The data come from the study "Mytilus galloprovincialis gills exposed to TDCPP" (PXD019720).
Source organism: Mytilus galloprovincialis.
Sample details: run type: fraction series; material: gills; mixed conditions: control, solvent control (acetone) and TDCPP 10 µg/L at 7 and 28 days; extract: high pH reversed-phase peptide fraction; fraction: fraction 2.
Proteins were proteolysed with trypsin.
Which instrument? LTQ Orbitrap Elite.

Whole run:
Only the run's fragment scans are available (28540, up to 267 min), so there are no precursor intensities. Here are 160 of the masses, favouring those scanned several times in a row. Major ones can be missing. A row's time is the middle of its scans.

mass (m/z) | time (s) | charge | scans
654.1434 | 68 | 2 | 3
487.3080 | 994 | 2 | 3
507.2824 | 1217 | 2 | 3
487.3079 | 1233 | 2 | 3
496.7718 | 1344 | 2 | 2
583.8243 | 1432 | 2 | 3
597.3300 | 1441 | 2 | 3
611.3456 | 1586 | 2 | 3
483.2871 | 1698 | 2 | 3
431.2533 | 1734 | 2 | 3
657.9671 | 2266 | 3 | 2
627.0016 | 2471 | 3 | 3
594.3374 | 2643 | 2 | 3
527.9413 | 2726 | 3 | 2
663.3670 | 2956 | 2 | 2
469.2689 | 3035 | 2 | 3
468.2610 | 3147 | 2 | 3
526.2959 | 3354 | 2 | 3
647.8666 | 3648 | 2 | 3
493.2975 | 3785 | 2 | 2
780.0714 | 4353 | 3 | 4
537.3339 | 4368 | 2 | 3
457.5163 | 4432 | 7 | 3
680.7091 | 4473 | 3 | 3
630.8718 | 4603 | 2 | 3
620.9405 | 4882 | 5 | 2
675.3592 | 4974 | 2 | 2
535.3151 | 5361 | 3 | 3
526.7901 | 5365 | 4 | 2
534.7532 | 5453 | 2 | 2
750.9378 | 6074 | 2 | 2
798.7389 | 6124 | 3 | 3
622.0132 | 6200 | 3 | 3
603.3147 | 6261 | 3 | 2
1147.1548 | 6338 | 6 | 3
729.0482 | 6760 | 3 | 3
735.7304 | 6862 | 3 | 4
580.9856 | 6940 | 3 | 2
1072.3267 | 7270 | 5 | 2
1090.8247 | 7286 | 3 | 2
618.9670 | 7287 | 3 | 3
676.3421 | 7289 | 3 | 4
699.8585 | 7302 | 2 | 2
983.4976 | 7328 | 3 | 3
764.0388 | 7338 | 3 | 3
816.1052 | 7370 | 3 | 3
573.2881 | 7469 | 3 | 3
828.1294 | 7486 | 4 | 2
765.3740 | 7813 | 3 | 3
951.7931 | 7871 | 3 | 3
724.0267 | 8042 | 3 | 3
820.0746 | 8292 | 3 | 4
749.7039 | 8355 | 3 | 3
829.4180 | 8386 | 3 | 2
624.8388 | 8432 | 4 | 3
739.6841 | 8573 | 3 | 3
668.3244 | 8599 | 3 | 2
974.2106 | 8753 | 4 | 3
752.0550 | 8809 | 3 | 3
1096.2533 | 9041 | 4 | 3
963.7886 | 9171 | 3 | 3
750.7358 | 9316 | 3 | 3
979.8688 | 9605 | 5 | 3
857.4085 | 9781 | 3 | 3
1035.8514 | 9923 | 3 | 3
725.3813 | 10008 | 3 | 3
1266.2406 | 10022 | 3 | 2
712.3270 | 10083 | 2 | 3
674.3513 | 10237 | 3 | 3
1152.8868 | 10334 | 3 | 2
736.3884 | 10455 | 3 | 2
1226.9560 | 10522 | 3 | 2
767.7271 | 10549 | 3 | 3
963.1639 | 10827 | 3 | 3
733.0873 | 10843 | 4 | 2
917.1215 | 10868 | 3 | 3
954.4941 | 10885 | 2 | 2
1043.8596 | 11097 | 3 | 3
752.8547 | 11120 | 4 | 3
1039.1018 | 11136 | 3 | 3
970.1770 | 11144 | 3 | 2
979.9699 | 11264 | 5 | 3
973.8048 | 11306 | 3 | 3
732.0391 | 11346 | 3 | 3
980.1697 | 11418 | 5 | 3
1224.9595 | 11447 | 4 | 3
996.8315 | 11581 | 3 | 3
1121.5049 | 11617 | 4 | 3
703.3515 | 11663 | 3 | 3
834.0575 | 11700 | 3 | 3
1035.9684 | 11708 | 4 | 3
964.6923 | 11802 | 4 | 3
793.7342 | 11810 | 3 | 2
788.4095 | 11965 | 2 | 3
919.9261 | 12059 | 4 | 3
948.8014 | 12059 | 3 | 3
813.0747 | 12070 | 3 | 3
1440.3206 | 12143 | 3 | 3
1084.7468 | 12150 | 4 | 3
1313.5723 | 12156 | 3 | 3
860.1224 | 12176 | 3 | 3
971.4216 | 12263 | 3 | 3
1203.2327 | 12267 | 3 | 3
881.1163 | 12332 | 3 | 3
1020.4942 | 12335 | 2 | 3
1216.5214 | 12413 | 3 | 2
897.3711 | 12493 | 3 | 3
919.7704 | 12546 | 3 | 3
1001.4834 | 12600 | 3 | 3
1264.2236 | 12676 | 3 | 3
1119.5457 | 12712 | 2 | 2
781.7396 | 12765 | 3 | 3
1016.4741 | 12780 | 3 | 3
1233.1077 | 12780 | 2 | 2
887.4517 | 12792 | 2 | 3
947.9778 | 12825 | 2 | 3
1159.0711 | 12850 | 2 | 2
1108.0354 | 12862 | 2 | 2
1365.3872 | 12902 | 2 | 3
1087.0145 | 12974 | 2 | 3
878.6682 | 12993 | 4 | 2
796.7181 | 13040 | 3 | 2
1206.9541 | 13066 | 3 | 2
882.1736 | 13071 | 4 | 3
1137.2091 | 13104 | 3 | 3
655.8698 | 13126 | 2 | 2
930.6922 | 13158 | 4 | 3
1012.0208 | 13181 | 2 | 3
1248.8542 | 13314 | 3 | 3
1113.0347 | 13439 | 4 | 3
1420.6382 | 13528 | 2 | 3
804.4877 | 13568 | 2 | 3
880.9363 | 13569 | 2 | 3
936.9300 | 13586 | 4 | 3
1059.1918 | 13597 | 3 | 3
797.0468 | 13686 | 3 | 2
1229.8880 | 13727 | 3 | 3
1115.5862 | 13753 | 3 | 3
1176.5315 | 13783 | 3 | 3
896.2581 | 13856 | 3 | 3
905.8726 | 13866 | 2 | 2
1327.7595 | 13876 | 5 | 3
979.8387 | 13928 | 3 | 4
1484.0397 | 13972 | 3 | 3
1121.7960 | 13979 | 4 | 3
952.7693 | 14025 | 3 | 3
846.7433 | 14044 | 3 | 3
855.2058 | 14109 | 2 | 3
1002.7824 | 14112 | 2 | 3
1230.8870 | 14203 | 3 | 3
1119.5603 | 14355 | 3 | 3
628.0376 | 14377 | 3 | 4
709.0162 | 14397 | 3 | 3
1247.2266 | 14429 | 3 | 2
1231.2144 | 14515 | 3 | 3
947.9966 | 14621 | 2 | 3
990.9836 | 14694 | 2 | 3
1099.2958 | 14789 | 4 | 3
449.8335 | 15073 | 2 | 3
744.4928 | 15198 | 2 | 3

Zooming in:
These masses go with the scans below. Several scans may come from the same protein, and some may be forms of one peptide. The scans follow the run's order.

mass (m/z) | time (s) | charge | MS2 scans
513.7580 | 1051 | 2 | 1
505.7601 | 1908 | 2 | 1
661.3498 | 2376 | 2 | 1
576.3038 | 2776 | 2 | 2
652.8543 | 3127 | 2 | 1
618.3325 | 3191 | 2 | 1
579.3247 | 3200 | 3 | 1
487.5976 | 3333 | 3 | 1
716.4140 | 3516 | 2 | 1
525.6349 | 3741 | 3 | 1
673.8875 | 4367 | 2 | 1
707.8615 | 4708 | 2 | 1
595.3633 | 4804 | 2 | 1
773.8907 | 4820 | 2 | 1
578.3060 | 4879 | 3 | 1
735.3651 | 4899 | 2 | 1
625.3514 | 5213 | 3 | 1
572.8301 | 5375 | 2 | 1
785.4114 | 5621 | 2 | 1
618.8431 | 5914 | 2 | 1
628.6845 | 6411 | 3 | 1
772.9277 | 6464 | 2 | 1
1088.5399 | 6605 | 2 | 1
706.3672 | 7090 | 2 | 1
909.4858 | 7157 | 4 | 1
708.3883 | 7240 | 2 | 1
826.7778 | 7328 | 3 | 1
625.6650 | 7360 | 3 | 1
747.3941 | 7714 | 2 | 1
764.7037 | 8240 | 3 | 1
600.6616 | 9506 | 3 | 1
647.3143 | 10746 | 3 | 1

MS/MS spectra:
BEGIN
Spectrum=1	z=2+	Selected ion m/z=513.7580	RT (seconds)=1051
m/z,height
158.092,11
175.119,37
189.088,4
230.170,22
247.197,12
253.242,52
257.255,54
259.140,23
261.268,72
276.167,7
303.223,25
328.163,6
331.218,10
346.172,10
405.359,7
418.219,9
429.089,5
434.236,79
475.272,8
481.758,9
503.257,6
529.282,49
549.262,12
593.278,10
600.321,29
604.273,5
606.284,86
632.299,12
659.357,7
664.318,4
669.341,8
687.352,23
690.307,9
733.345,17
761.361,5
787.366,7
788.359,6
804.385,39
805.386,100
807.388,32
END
First choice: [TMT6plex]-TM[Oxidation]DASTR - 99%
Ions assigned: 175.119 -> y1; 276.167 -> y2; 434.236 -> y4; 549.262 -> y5; 331.218 -> b1; 593.278 -> b3; 664.318 -> b4; 158.092 -> y1-NH3; 259.140 -> y2-NH3; 346.172 -> y3-NH3; 632.299 -> y6-CH4SO; 529.282 -> b3-CH4SO; 600.321 -> b4-CH4SO; 687.352 -> b5-CH4SO; 733.345 -> b5-H2O; 303.223 -> a1; 481.758 -> parent-CH4SO^2; 230.170 -> tag ion

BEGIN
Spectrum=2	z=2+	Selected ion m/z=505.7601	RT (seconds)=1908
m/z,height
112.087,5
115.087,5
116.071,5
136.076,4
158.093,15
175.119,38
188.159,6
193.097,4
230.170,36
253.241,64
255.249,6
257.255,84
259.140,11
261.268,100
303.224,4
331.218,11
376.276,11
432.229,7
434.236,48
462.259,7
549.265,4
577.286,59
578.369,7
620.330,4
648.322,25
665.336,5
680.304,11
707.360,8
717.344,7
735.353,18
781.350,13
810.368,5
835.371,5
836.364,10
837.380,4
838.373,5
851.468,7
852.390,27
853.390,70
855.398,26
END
Against scan 1, this peptide measures about 16.00 Da lighter. Shared peaks include that scan's b1, y1, y4 and y5. Shifted by that mass: that scan's b3 to 577.286, b4 to 648.322.
First choice: [TMT6plex]-TMDASTR - 99%
Ions assigned: 175.119 -> y1; 434.236 -> y4; 549.265 -> y5; 680.304 -> y6; 331.218 -> b1; 462.259 -> b2; 577.286 -> b3; 648.322 -> b4; 735.353 -> b5; 158.093 -> y1-NH3; 259.140 -> y2-NH3; 717.344 -> b5-H2O; 303.224 -> a1; 620.330 -> a4; 707.360 -> a5; 112.087 -> R-NH3 immonium; 230.170 -> tag ion

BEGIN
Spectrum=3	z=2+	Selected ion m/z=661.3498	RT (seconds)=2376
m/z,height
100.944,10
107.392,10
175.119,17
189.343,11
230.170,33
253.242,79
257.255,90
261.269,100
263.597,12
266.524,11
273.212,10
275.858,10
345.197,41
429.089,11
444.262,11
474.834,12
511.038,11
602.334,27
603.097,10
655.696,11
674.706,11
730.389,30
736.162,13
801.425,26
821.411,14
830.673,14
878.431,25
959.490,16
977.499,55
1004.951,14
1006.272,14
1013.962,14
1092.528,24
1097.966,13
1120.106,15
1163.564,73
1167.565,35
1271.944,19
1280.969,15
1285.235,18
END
First choice: [TMT6plex]-DVGTAGATGTSR - 99%
Ions assigned: 175.119 -> y1; 821.411 -> y9; 878.431 -> y10; 977.499 -> y11; 345.197 -> b1; 444.262 -> b2; 602.334 -> b4; 730.389 -> b6; 801.425 -> b7; 959.490 -> b9; 230.170 -> tag ion

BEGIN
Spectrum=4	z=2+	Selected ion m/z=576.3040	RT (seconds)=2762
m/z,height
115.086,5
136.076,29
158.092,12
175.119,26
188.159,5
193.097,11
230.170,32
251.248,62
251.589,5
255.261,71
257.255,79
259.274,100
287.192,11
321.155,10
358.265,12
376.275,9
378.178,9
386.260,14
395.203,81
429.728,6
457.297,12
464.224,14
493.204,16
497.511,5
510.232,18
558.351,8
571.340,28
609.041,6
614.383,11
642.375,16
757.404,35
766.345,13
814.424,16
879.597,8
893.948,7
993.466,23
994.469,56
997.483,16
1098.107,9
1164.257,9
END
First choice: [TMT6plex]-GVANAN[Deamidated]GYR - 99%
Ions assigned: 175.119 -> y1; 395.203 -> y3; 510.232 -> y4; 766.345 -> y7; 287.192 -> b1; 386.260 -> b2; 457.297 -> b3; 571.340 -> b4; 642.375 -> b5; 757.404 -> b6; 814.424 -> b7; 158.092 -> y1-NH3; 321.155 -> y2-NH3; 378.178 -> y3-NH3; 493.204 -> y4-NH3; 358.265 -> a2; 614.383 -> a5; 136.076 -> Y immonium; 230.170 -> tag ion

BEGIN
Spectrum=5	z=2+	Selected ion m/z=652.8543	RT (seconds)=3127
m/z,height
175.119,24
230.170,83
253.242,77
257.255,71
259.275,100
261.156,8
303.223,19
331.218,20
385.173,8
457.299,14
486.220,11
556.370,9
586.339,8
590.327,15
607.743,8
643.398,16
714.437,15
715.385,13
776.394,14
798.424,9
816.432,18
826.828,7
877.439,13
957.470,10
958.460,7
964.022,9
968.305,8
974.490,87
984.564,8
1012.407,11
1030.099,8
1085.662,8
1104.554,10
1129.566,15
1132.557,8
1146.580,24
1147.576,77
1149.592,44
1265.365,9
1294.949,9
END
First choice: [TMT6plex]-TPTGETLSNR - 99%
Ions assigned: 175.119 -> y1; 590.327 -> y5; 776.394 -> y7; 877.439 -> y8; 974.490 -> y9; 331.218 -> b1; 586.339 -> b4; 715.385 -> b5; 816.432 -> b6; 957.470 -> y9-NH3; 798.424 -> b6-H2O; 303.223 -> a1; 385.173 -> internal PTGE; 486.220 -> internal PTGET; 230.170 -> tag ion

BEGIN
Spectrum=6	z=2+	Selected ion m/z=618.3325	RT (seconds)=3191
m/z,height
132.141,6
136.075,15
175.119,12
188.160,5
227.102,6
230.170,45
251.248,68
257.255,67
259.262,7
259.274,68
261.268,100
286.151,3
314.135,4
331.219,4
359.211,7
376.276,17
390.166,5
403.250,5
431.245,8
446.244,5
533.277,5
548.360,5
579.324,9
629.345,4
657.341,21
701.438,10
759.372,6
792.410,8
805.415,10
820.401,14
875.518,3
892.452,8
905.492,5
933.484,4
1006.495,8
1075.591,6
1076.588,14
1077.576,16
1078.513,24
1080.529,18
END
First choice: [TMT6plex]-NSPEYIQR - 99%
Ions assigned: 175.119 -> y1; 579.324 -> y4; 805.415 -> y6; 892.452 -> y7; 431.245 -> b2; 657.341 -> b4; 820.401 -> b5; 933.484 -> b6; 286.151 -> y2-NH3; 403.250 -> a2; 629.345 -> a4; 792.410 -> a5; 905.492 -> a6; 136.075 -> Y immonium; 230.170 -> tag ion

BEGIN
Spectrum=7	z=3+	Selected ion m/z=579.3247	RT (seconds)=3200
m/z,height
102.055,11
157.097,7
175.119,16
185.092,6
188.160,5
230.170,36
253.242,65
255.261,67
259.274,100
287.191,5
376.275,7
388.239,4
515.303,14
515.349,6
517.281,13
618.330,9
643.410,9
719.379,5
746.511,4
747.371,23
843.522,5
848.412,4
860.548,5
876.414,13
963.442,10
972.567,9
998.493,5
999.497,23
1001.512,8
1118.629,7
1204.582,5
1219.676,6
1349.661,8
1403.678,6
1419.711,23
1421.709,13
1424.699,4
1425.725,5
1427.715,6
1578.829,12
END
First choice: [TMT6plex]-GTETEESLQK[TMT6plex]R - 99%
Ions assigned: 175.119 -> y1; 860.548 -> y5; 1118.629 -> y7; 1219.676 -> y8; 287.191 -> b1; 388.239 -> b2; 517.281 -> b3; 618.330 -> b4; 747.371 -> b5; 876.414 -> b6; 963.442 -> b7; 1204.582 -> b9; 515.349 -> y2-NH3; 643.410 -> y3-NH3; 843.522 -> y5-NH3; 972.567 -> y6-NH3; 719.379 -> a5; 102.055 -> E immonium; 230.170 -> tag ion

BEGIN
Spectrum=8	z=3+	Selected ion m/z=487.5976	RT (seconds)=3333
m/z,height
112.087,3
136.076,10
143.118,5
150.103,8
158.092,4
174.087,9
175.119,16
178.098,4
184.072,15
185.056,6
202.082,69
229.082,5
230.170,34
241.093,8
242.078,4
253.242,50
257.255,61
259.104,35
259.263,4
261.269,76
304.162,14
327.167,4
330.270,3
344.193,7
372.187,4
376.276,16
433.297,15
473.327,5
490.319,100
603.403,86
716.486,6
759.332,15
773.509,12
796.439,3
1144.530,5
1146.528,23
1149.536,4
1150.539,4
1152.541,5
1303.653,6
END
First choice: [TMT6plex]-K[TMT6plex]DYYEER - 90%
Ions assigned: 175.119 -> y1; 304.162 -> y2; 759.332 -> y5; 158.092 -> y1-NH3; 112.087 -> R-NH3 immonium; 136.076 -> Y immonium; 230.170 -> tag ion

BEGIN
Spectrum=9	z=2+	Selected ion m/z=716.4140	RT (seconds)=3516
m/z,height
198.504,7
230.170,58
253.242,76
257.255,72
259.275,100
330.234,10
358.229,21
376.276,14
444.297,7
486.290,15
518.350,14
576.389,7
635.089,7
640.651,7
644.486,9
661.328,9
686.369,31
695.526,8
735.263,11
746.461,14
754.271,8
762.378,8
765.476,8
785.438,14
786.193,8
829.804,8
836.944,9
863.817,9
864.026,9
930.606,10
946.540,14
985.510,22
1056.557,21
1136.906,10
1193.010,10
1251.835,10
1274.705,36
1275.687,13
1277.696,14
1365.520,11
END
First choice: [TMT6plex]-QQAEVEAAK[TMT6plex] - 99%
Ions assigned: 376.276 -> y1; 518.350 -> y3; 746.461 -> y5; 946.540 -> y7; 358.229 -> b1; 486.290 -> b2; 686.369 -> b4; 785.438 -> b5; 985.510 -> b7; 1056.557 -> b8; 330.234 -> a1; 230.170 -> tag ion

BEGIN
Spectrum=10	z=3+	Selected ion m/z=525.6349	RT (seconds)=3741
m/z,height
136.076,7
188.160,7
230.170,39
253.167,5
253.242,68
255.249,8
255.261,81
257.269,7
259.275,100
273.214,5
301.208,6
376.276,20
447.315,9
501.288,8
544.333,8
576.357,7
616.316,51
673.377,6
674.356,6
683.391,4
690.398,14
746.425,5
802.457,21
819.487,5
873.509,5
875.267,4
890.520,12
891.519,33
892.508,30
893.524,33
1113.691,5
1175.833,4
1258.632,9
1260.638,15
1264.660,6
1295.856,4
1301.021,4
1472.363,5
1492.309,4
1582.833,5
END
First choice: [TMT6plex]-AAEDLRNEAK[TMT6plex] - 99%
Ions assigned: 376.276 -> y1; 447.315 -> y2; 576.357 -> y3; 690.398 -> y4; 301.208 -> b1; 501.288 -> b3; 616.316 -> b4; 673.377 -> y4-NH3; 273.214 -> a1; 230.170 -> tag ion

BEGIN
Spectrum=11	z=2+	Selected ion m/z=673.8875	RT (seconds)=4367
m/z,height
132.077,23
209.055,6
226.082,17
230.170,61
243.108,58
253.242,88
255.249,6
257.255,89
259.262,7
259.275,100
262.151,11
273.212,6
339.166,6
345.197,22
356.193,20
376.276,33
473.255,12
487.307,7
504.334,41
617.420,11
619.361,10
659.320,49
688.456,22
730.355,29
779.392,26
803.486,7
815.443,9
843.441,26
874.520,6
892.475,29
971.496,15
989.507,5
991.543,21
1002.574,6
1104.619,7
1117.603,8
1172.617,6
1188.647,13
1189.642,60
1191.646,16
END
First choice: [TMT6plex]-DQADALQK[TMT6plex] - 99%
Ions assigned: 376.276 -> y1; 504.334 -> y2; 617.420 -> y3; 688.456 -> y4; 803.486 -> y5; 874.520 -> y6; 1002.574 -> y7; 345.197 -> b1; 473.255 -> b2; 659.320 -> b4; 730.355 -> b5; 843.441 -> b6; 971.496 -> b7; 487.307 -> y2-NH3; 815.443 -> a6; 230.170 -> tag ion

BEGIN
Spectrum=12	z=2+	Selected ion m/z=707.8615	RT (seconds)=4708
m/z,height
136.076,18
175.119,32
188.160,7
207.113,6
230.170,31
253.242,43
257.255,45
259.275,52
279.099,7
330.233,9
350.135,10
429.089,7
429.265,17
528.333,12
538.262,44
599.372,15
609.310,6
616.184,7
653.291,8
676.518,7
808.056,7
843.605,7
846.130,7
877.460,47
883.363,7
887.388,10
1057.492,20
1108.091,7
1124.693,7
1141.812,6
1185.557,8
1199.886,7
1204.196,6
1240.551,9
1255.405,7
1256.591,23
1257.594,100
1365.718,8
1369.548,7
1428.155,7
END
First choice: [TMT6plex]-QAVAYDYAER - 99%
Ions assigned: 175.119 -> y1; 538.262 -> y4; 653.291 -> y5; 887.388 -> y7; 1057.492 -> y9; 429.265 -> b2; 528.333 -> b3; 599.372 -> b4; 877.460 -> b6; 330.233 -> a1; 350.135 -> internal AYD; 136.076 -> Y immonium; 230.170 -> tag ion

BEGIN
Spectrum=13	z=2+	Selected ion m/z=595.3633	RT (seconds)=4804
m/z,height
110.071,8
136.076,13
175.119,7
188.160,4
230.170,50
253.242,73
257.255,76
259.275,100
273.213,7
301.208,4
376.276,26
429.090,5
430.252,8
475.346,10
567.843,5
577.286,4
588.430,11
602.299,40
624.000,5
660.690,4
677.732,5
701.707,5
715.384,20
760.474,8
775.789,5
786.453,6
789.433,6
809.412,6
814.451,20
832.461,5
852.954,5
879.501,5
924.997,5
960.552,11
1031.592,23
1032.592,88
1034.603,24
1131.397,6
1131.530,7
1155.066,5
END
First choice: [TMT6plex]-AEGDLVK[TMT6plex] - 95%
Ions assigned: 376.276 -> y1; 475.346 -> y2; 588.430 -> y3; 760.474 -> y5; 301.208 -> b1; 430.252 -> b2; 602.299 -> b4; 715.384 -> b5; 814.451 -> b6; 273.213 -> a1; 786.453 -> a6; 230.170 -> tag ion

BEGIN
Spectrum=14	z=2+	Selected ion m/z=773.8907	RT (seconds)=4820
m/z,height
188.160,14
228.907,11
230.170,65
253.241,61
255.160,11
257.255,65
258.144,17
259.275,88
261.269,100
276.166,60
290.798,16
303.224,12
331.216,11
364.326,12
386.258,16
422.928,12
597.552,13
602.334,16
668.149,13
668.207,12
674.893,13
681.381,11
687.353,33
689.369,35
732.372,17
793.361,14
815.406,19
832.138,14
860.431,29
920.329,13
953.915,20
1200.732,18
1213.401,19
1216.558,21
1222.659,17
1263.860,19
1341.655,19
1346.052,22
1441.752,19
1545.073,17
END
First choice: [TMT6plex]-TPSGDQPMLDTR - 75%; anything else - 25%
Ions assigned: 276.166 -> y2; 732.372 -> y6; 860.431 -> y7; 1216.558 -> y11; 331.216 -> b1; 687.353 -> b5; 815.406 -> b6; 303.224 -> a1; 230.170 -> tag ion

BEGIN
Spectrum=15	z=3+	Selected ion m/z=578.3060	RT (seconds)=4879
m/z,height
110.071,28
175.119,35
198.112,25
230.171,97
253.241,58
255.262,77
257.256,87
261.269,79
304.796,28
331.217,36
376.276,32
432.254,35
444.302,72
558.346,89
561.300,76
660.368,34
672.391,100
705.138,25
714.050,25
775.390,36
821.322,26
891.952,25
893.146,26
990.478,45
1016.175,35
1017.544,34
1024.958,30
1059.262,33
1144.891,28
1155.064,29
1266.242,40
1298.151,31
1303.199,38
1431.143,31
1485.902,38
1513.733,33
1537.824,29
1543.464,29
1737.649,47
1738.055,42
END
First choice: [TMT6plex]-TLNNANTDVEVTGR - 99%
Ions assigned: 175.119 -> y1; 432.254 -> y4; 561.300 -> y5; 660.368 -> y6; 775.390 -> y7; 990.478 -> y9; 331.217 -> b1; 444.302 -> b2; 558.346 -> b3; 672.391 -> b4; 230.171 -> tag ion

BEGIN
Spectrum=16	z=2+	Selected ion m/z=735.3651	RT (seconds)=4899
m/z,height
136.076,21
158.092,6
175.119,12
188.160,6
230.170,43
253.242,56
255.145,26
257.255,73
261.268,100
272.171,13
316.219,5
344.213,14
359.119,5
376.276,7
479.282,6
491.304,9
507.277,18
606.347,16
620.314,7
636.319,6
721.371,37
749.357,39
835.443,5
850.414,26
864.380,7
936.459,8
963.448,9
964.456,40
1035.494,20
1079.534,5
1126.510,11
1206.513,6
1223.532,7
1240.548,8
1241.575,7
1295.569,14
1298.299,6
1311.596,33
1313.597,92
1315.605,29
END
First choice: [TMT6plex]-NYVDENAYPR - 99%
Ions assigned: 175.119 -> y1; 272.171 -> y2; 620.314 -> y5; 749.357 -> y6; 864.380 -> y7; 963.448 -> y8; 1126.510 -> y9; 344.213 -> b1; 507.277 -> b2; 606.347 -> b3; 721.371 -> b4; 850.414 -> b5; 964.456 -> b6; 1035.494 -> b7; 158.092 -> y1-NH3; 255.145 -> y2-NH3; 316.219 -> a1; 479.282 -> a2; 936.459 -> a6; 359.119 -> internal DEN; 136.076 -> Y immonium; 230.170 -> tag ion

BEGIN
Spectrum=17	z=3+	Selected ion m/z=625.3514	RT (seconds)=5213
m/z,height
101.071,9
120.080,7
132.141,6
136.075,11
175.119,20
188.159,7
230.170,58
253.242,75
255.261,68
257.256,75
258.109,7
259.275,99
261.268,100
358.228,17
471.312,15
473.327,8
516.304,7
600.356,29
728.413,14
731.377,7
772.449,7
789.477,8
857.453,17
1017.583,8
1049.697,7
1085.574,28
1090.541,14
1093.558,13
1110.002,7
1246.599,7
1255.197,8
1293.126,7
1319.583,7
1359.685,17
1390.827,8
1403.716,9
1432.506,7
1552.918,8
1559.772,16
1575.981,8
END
First choice: [TMT6plex]-QIEQELDQEK[TMT6plex]R - 99%
Ions assigned: 175.119 -> y1; 789.477 -> y4; 1017.583 -> y6; 1403.716 -> y9; 358.228 -> b1; 471.312 -> b2; 600.356 -> b3; 728.413 -> b4; 857.453 -> b5; 1085.574 -> b7; 772.449 -> y4-NH3; 101.071 -> Q immonium; 230.170 -> tag ion

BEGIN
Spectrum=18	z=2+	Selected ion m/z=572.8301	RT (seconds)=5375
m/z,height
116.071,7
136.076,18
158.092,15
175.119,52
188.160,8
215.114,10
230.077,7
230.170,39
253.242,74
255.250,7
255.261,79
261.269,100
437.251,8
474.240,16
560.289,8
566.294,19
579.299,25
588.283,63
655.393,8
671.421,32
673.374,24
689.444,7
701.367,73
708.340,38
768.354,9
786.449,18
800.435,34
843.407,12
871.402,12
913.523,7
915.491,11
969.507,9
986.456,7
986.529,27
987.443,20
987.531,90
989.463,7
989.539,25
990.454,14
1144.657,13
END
First choice: [TMT6plex]-EDNLVLGR - 99%
Ions assigned: 175.119 -> y1; 671.421 -> y6; 786.449 -> y7; 474.240 -> b2; 588.283 -> b3; 701.367 -> b4; 800.435 -> b5; 913.523 -> b6; 158.092 -> y1-NH3; 215.114 -> y2-NH3; 560.289 -> a3; 673.374 -> a4; 1144.657 -> parent; 230.170 -> tag ion

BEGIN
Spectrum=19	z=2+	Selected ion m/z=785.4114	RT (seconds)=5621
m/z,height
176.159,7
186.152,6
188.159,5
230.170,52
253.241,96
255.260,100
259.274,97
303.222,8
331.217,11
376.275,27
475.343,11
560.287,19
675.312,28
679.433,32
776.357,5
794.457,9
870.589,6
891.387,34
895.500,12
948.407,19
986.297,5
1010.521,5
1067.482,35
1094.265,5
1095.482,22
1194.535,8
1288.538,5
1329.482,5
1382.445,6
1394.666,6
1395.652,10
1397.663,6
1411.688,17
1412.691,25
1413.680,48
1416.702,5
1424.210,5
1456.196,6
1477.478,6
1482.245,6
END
First choice: [TMT6plex]-TNDDTDGFVK[TMT6plex] - 99%
Ions assigned: 376.275 -> y1; 475.343 -> y2; 679.433 -> y4; 794.457 -> y5; 895.500 -> y6; 1010.521 -> y7; 331.217 -> b1; 560.287 -> b3; 675.312 -> b4; 776.357 -> b5; 891.387 -> b6; 948.407 -> b7; 1095.482 -> b8; 1194.535 -> b9; 303.222 -> a1; 1067.482 -> a8; 230.170 -> tag ion

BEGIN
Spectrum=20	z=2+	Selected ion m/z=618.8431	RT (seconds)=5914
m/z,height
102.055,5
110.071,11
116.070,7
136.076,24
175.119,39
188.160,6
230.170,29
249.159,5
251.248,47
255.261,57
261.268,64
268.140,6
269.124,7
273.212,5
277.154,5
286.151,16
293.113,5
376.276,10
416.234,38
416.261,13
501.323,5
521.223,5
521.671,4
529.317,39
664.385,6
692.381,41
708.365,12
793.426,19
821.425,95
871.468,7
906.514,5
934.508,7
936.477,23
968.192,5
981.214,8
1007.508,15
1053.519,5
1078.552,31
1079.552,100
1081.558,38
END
First choice: [TMT6plex]-ADLYEIQR - 95%
Ions assigned: 175.119 -> y1; 416.261 -> y3; 708.365 -> y5; 936.477 -> y7; 416.234 -> b2; 529.317 -> b3; 692.381 -> b4; 821.425 -> b5; 934.508 -> b6; 286.151 -> y2-NH3; 273.212 -> a1; 501.323 -> a3; 664.385 -> a4; 793.426 -> a5; 906.514 -> a6; 249.159 -> internal LY-CO; 277.154 -> internal LY; 293.113 -> internal YE; 521.223 -> internal DLYE; 102.055 -> E immonium; 136.076 -> Y immonium; 230.170 -> tag ion

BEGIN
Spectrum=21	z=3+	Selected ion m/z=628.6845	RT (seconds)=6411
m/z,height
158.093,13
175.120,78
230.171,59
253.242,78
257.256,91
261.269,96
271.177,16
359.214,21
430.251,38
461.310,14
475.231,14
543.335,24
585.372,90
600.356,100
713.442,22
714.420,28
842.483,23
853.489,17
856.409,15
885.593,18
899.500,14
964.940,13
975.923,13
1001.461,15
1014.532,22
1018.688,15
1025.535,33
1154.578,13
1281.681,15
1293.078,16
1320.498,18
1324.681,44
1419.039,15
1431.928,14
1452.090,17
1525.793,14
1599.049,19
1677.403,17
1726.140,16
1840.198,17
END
First choice: [TMT6plex]-EALGLEGDREPTVLR - 99%
Ions assigned: 175.120 -> y1; 585.372 -> y5; 714.420 -> y6; 359.214 -> b1; 430.251 -> b2; 543.335 -> b3; 600.356 -> b4; 713.442 -> b5; 842.483 -> b6; 899.500 -> b7; 1014.532 -> b8; 158.093 -> y1-NH3; 271.177 -> y2-NH3; 853.489 -> y7-NH3; 1025.535 -> y9-NH3; 1154.578 -> y10-NH3; 1324.681 -> y12-NH3; 230.171 -> tag ion

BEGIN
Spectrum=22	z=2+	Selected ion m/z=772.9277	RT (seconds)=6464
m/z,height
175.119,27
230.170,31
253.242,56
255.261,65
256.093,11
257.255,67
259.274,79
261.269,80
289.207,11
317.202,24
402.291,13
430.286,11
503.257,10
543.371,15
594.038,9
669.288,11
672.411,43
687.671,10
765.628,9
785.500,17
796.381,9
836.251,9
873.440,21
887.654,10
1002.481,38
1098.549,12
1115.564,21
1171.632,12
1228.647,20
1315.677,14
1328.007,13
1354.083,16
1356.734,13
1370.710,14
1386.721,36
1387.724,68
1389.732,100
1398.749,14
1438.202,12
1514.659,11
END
First choice: [TMT6plex]-SLIEIQEEQAR - 99%
Ions assigned: 175.119 -> y1; 503.257 -> y4; 873.440 -> y7; 1002.481 -> y8; 1115.564 -> y9; 1228.647 -> y10; 317.202 -> b1; 430.286 -> b2; 543.371 -> b3; 672.411 -> b4; 785.500 -> b5; 1171.632 -> b8; 1098.549 -> y9-NH3; 289.207 -> a1; 402.291 -> a2; 230.170 -> tag ion

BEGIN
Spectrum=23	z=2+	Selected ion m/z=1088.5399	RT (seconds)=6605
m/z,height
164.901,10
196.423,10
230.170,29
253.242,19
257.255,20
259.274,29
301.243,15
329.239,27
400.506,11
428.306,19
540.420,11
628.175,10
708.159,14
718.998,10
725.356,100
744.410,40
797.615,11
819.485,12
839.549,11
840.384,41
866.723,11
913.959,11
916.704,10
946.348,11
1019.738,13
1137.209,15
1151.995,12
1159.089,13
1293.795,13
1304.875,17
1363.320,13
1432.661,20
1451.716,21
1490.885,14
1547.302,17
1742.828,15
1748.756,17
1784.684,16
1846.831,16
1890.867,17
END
First choice: [TMT6plex]-VVSGGDVYQTTN[Deamidated]GGSSVYR - 75%; anything else - 25%
Ions assigned: 725.356 -> y7; 840.384 -> y8; 1432.661 -> y13; 1748.756 -> y17; 329.239 -> b1; 428.306 -> b2; 744.410 -> b6; 1451.716 -> b12; 301.243 -> a1; 230.170 -> tag ion

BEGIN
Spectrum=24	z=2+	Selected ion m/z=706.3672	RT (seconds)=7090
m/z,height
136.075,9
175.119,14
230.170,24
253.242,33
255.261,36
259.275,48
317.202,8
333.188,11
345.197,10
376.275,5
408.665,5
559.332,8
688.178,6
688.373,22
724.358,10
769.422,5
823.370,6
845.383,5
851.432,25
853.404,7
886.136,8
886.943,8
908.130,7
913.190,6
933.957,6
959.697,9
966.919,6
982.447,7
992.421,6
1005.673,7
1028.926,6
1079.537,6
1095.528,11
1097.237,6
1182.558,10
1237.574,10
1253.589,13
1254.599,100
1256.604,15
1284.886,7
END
First choice: [TMT6plex]-SIEEYVESAR - 99%
Ions assigned: 175.119 -> y1; 333.188 -> y3; 724.358 -> y6; 853.404 -> y7; 982.447 -> y8; 1095.528 -> y9; 317.202 -> b1; 559.332 -> b3; 688.373 -> b4; 851.432 -> b5; 1079.537 -> b7; 136.075 -> Y immonium; 230.170 -> tag ion

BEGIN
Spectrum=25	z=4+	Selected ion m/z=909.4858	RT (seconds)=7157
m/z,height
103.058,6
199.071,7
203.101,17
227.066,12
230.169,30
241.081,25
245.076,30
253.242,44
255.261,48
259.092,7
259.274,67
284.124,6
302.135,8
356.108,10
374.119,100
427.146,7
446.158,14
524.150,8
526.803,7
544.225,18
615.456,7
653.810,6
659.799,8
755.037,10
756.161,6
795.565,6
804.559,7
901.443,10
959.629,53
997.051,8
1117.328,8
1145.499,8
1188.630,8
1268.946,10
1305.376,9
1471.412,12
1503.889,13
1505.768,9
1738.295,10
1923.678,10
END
First choice: [Acetyl]-SEDAVAETMVDEPK[TMT6plex]SDEDVK[TMT6plex]PEK[TMT6plex]K[TMT6plex] - 60%; anything else - 40%
Ions assigned: 959.629 -> y4; 259.092 -> b2; 374.119 -> b3; 544.225 -> b5; 241.081 -> b2-H2O; 356.108 -> b3-H2O; 427.146 -> b4-H2O; 284.124 -> internal AET-H2O; 302.135 -> internal AET; 901.443 -> internal PK[TMT6plex]SDED; 230.169 -> tag ion

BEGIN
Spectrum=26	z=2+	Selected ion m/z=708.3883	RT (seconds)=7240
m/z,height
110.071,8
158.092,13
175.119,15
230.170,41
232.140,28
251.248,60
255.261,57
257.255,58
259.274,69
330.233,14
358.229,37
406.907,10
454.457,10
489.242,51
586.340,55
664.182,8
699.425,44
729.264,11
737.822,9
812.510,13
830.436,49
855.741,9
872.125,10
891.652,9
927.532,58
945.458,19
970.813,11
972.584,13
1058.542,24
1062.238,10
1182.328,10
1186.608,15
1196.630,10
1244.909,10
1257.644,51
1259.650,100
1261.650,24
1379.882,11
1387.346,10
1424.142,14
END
First choice: [TMT6plex]-QLDLLDQEGR - 99%
Ions assigned: 175.119 -> y1; 232.140 -> y2; 489.242 -> y4; 830.436 -> y7; 945.458 -> y8; 1058.542 -> y9; 358.229 -> b1; 586.340 -> b3; 699.425 -> b4; 812.510 -> b5; 927.532 -> b6; 158.092 -> y1-NH3; 330.233 -> a1; 230.170 -> tag ion

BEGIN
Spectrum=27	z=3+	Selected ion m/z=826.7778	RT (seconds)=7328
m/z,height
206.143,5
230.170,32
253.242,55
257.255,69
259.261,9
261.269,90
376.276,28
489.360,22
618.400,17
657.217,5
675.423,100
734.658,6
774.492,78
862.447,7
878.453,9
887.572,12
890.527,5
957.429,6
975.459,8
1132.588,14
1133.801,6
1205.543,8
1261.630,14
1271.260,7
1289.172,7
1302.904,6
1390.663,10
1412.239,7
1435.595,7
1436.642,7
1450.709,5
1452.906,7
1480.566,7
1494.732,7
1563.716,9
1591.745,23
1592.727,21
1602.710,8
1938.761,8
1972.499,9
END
First choice: [TMT6plex]-GK[TMT6plex]DEEDEESNIVGELK[TMT6plex] - 99%
Ions assigned: 376.276 -> y1; 489.360 -> y2; 618.400 -> y3; 675.423 -> y4; 774.492 -> y5; 887.572 -> y6; 1132.588 -> b6; 1261.630 -> b7; 1390.663 -> b8; 1591.745 -> b10; 230.170 -> tag ion

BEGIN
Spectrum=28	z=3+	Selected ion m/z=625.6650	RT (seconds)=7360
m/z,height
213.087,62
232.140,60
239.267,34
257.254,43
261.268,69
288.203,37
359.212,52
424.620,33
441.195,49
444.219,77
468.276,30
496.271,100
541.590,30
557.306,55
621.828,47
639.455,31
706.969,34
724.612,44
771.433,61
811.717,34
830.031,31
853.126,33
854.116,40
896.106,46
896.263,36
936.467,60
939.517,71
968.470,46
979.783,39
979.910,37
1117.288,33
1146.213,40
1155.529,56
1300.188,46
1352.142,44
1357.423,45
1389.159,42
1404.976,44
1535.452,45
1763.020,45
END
First choice: [TMT6plex]-EHPDLDPATILPDGR - 99%
Ions assigned: 232.140 -> y2; 444.219 -> y4; 557.306 -> y5; 771.433 -> y7; 939.517 -> y9; 359.212 -> b1; 496.271 -> b2; 936.467 -> b6; 468.276 -> a2; 441.195 -> internal PDLD

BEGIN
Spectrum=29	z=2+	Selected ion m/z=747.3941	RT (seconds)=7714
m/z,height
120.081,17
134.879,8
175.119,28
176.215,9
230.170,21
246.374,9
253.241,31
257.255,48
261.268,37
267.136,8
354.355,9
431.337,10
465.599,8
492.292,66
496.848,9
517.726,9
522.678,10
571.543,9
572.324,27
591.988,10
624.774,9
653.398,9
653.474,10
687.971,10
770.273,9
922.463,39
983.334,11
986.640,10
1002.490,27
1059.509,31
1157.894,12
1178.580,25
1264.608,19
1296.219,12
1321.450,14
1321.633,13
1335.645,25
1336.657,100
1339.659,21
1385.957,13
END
First choice: [TMT6plex]-LNDVSEDGFIR - 90%
Ions assigned: 175.119 -> y1; 492.292 -> y4; 922.463 -> y8; 572.324 -> b3; 1002.490 -> b7; 1059.509 -> b8; 120.081 -> F immonium; 230.170 -> tag ion

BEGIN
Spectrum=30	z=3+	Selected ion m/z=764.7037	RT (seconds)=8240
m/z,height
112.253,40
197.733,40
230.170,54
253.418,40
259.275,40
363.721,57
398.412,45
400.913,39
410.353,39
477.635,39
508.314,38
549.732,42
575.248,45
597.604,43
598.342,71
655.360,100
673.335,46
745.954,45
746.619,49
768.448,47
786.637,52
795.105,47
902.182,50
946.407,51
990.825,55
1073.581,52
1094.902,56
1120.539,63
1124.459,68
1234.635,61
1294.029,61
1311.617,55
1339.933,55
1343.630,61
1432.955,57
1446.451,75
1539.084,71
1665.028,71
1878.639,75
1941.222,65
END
First choice: [TMT6plex]-VPGDGIAESIC[Carbamidomethyl]GTSDLDSNR - 60%; anything else - 40%
Ions assigned: 1124.459 -> y10; 598.342 -> b4; 655.360 -> b5; 768.448 -> b6; 946.407 -> y9-H2O; 230.170 -> tag ion

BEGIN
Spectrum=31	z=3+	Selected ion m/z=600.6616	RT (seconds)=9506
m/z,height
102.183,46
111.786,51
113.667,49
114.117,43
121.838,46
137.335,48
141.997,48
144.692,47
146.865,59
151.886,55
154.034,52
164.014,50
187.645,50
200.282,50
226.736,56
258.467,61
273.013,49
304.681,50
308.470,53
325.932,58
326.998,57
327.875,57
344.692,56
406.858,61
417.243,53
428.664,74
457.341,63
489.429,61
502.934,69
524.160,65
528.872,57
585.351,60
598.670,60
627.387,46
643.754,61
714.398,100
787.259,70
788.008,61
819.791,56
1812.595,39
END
First choice: [TMT6plex]-GGLQEVAEQLEIER - 60%; anything else - 40%
Ions assigned: 417.243 -> y3; 585.351 -> b4; 714.398 -> b5

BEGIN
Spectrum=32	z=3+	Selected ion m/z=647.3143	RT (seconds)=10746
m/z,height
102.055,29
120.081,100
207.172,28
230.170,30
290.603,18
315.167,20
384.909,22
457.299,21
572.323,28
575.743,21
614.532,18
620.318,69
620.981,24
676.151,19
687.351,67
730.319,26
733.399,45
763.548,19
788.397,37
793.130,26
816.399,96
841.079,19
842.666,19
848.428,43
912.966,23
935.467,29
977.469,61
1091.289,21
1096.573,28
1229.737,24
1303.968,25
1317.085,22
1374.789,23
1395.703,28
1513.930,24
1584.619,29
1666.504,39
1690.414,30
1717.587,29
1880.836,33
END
First choice: [TMT6plex]-INN[Deamidated]DEFEDLTNVMR - 95%
Ions assigned: 620.318 -> y5; 733.399 -> y6; 848.428 -> y7; 977.469 -> y8; 457.299 -> b2; 572.323 -> b3; 687.351 -> b4; 816.399 -> b5; 788.397 -> a5; 315.167 -> internal TNV; 102.055 -> E immonium; 120.081 -> F immonium; 230.170 -> tag ion

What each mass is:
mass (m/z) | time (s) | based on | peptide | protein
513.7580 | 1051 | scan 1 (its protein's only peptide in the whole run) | [TMT6plex]-TM[Oxidation]DASTR | Omega-crystallin (A0A8B6GKQ4) (rests on one peptide)
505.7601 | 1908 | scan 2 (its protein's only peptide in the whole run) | [TMT6plex]-TMDASTR | Omega-crystallin (A0A8B6GKQ4) (rests on one peptide)
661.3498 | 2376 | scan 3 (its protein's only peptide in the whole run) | [TMT6plex]-DVGTAGATGTSR | Dynein heavy chain, axonemal (A0A8B6CLV8) (rests on one peptide)
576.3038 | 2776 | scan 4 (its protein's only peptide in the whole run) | [TMT6plex]-GVANAN[Deamidated]GYR | PH domain-containing protein (A0A8B6BZ80) (rests on one peptide)
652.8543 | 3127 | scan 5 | [TMT6plex]-TPTGETLSNR | Radial spoke head protein 9 homolog (A0A8B6GLW0)
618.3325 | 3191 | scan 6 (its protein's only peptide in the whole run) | [TMT6plex]-NSPEYIQR | Dynein heavy chain, axonemal (A0A8B6HHQ6) (rests on one peptide)
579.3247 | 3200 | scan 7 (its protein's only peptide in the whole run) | [TMT6plex]-GTETEESLQK[TMT6plex]R | Guanylate kinase (A0A8B6E4G6) (rests on one peptide)
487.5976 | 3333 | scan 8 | [TMT6plex]-K[TMT6plex]DYYEER | Adducin (A0A8B6HF54)
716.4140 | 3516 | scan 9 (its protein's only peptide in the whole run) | [TMT6plex]-QQAEVEAAK[TMT6plex] | Vacuolar protein sorting-associated protein 13A/C (A0A8B6GML2) (rests on one peptide)
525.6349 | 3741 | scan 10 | [TMT6plex]-AAEDLRNEAK[TMT6plex] | Troponin I (A0A8B6HST1)
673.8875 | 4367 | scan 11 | [TMT6plex]-DQADALQK[TMT6plex] | Centrosomal protein CEP135 (A0A8B6DNA3)
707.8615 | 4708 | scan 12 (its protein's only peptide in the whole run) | [TMT6plex]-QAVAYDYAER | Alpha-mannosidase (A0A8B6FCA2) (rests on one peptide)
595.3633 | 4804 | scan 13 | [TMT6plex]-AEGDLVK[TMT6plex] | Troponin I (A0A8B6HST1)
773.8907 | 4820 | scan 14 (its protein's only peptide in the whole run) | [TMT6plex]-TPSGDQPMLDTR (uncertain) | Selenoprotein P N-terminal domain-containing protein (A0A8B6CVA8), if the peptide is right (rests on one peptide)
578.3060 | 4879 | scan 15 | [TMT6plex]-TLNNANTDVEVTGR | Hemicentin (A0A8B6HCL2)
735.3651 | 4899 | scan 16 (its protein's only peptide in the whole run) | [TMT6plex]-NYVDENAYPR | 26S proteasome non-ATPase regulatory subunit 2 (A0A8B6HPY9) (rests on one peptide)
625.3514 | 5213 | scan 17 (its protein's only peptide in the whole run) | [TMT6plex]-QIEQELDQEK[TMT6plex]R | Intraflagellar transport protein 74 (A0A8B6GD36) (rests on one peptide)
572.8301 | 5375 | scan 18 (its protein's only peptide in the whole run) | [TMT6plex]-EDNLVLGR | Anaphase-promoting complex subunit 4-like WD40 domain-containing protein (A0A8B6BXY5) (rests on one peptide)
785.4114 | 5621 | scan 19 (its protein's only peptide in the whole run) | [TMT6plex]-TNDDTDGFVK[TMT6plex] | Dihydrolipoyl dehydrogenase (A0A8B6DQH5) (rests on one peptide)
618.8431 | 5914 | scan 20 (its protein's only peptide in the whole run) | [TMT6plex]-ADLYEIQR | Cilia- and flagella-associated protein 263 (A0A8B6G7C8) (rests on one peptide)
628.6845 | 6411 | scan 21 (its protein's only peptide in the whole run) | [TMT6plex]-EALGLEGDREPTVLR | Uncharacterized protein (A0A8B6FZC1) (rests on one peptide)
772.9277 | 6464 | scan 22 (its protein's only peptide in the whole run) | [TMT6plex]-SLIEIQEEQAR | PERQ amino acid-rich with GYF domain-containing protein (A0A8B6E2A2) (rests on one peptide)
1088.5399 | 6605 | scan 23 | [TMT6plex]-VVSGGDVYQTTN[Deamidated]GGSSVYR (uncertain) | Hemicentin (A0A8B6HCL2), if the peptide is right
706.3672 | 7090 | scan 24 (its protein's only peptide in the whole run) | [TMT6plex]-SIEEYVESAR | Aldehyde dehydrogenase (NAD+) (A0A8B6EPI5) (rests on one peptide)
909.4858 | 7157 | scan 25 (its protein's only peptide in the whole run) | [Acetyl]-SEDAVAETMVDEPK[TMT6plex]SDEDVK[TMT6plex]PEK[TMT6plex]K[TMT6plex] (uncertain) | Histone H1/5 (A0A8B6ETA9), if the peptide is right (rests on one peptide)
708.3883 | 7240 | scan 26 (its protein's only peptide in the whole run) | [TMT6plex]-QLDLLDQEGR | FHA domain-containing protein (A0A8B6FS94) (rests on one peptide)
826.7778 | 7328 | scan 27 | [TMT6plex]-GK[TMT6plex]DEEDEESNIVGELK[TMT6plex] | C2 domain-containing protein (A0A8B6FZ76)
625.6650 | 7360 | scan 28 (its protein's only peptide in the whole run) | [TMT6plex]-EHPDLDPATILPDGR | Ubiquitin carboxyl-terminal hydrolase 9/24 (A0A8B6BZS0) (rests on one peptide)
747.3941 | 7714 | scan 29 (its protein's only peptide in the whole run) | [TMT6plex]-LNDVSEDGFIR | Calmodulin (A0A8B6HRY0) (rests on one peptide)
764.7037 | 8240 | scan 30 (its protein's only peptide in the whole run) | [TMT6plex]-VPGDGIAESIC[Carbamidomethyl]GTSDLDSNR (uncertain) | Hydrocephalus-inducing protein (A0A8B6ER63), if the peptide is right (rests on one peptide)
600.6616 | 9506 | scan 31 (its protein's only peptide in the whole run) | [TMT6plex]-GGLQEVAEQLEIER (uncertain) | poly(A)-specific ribonuclease (A0A126Q9D0), if the peptide is right (rests on one peptide)
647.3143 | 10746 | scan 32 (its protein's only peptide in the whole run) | [TMT6plex]-INN[Deamidated]DEFEDLTNVMR | MgC1q8 (rests on one peptide)

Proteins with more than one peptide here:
- Scans 10 and 13: 2 peptides of Troponin I (MGAL_10B028656, A0A8B6HST1). These scans cover residues 636-645 and 668-674 of its 768 residues.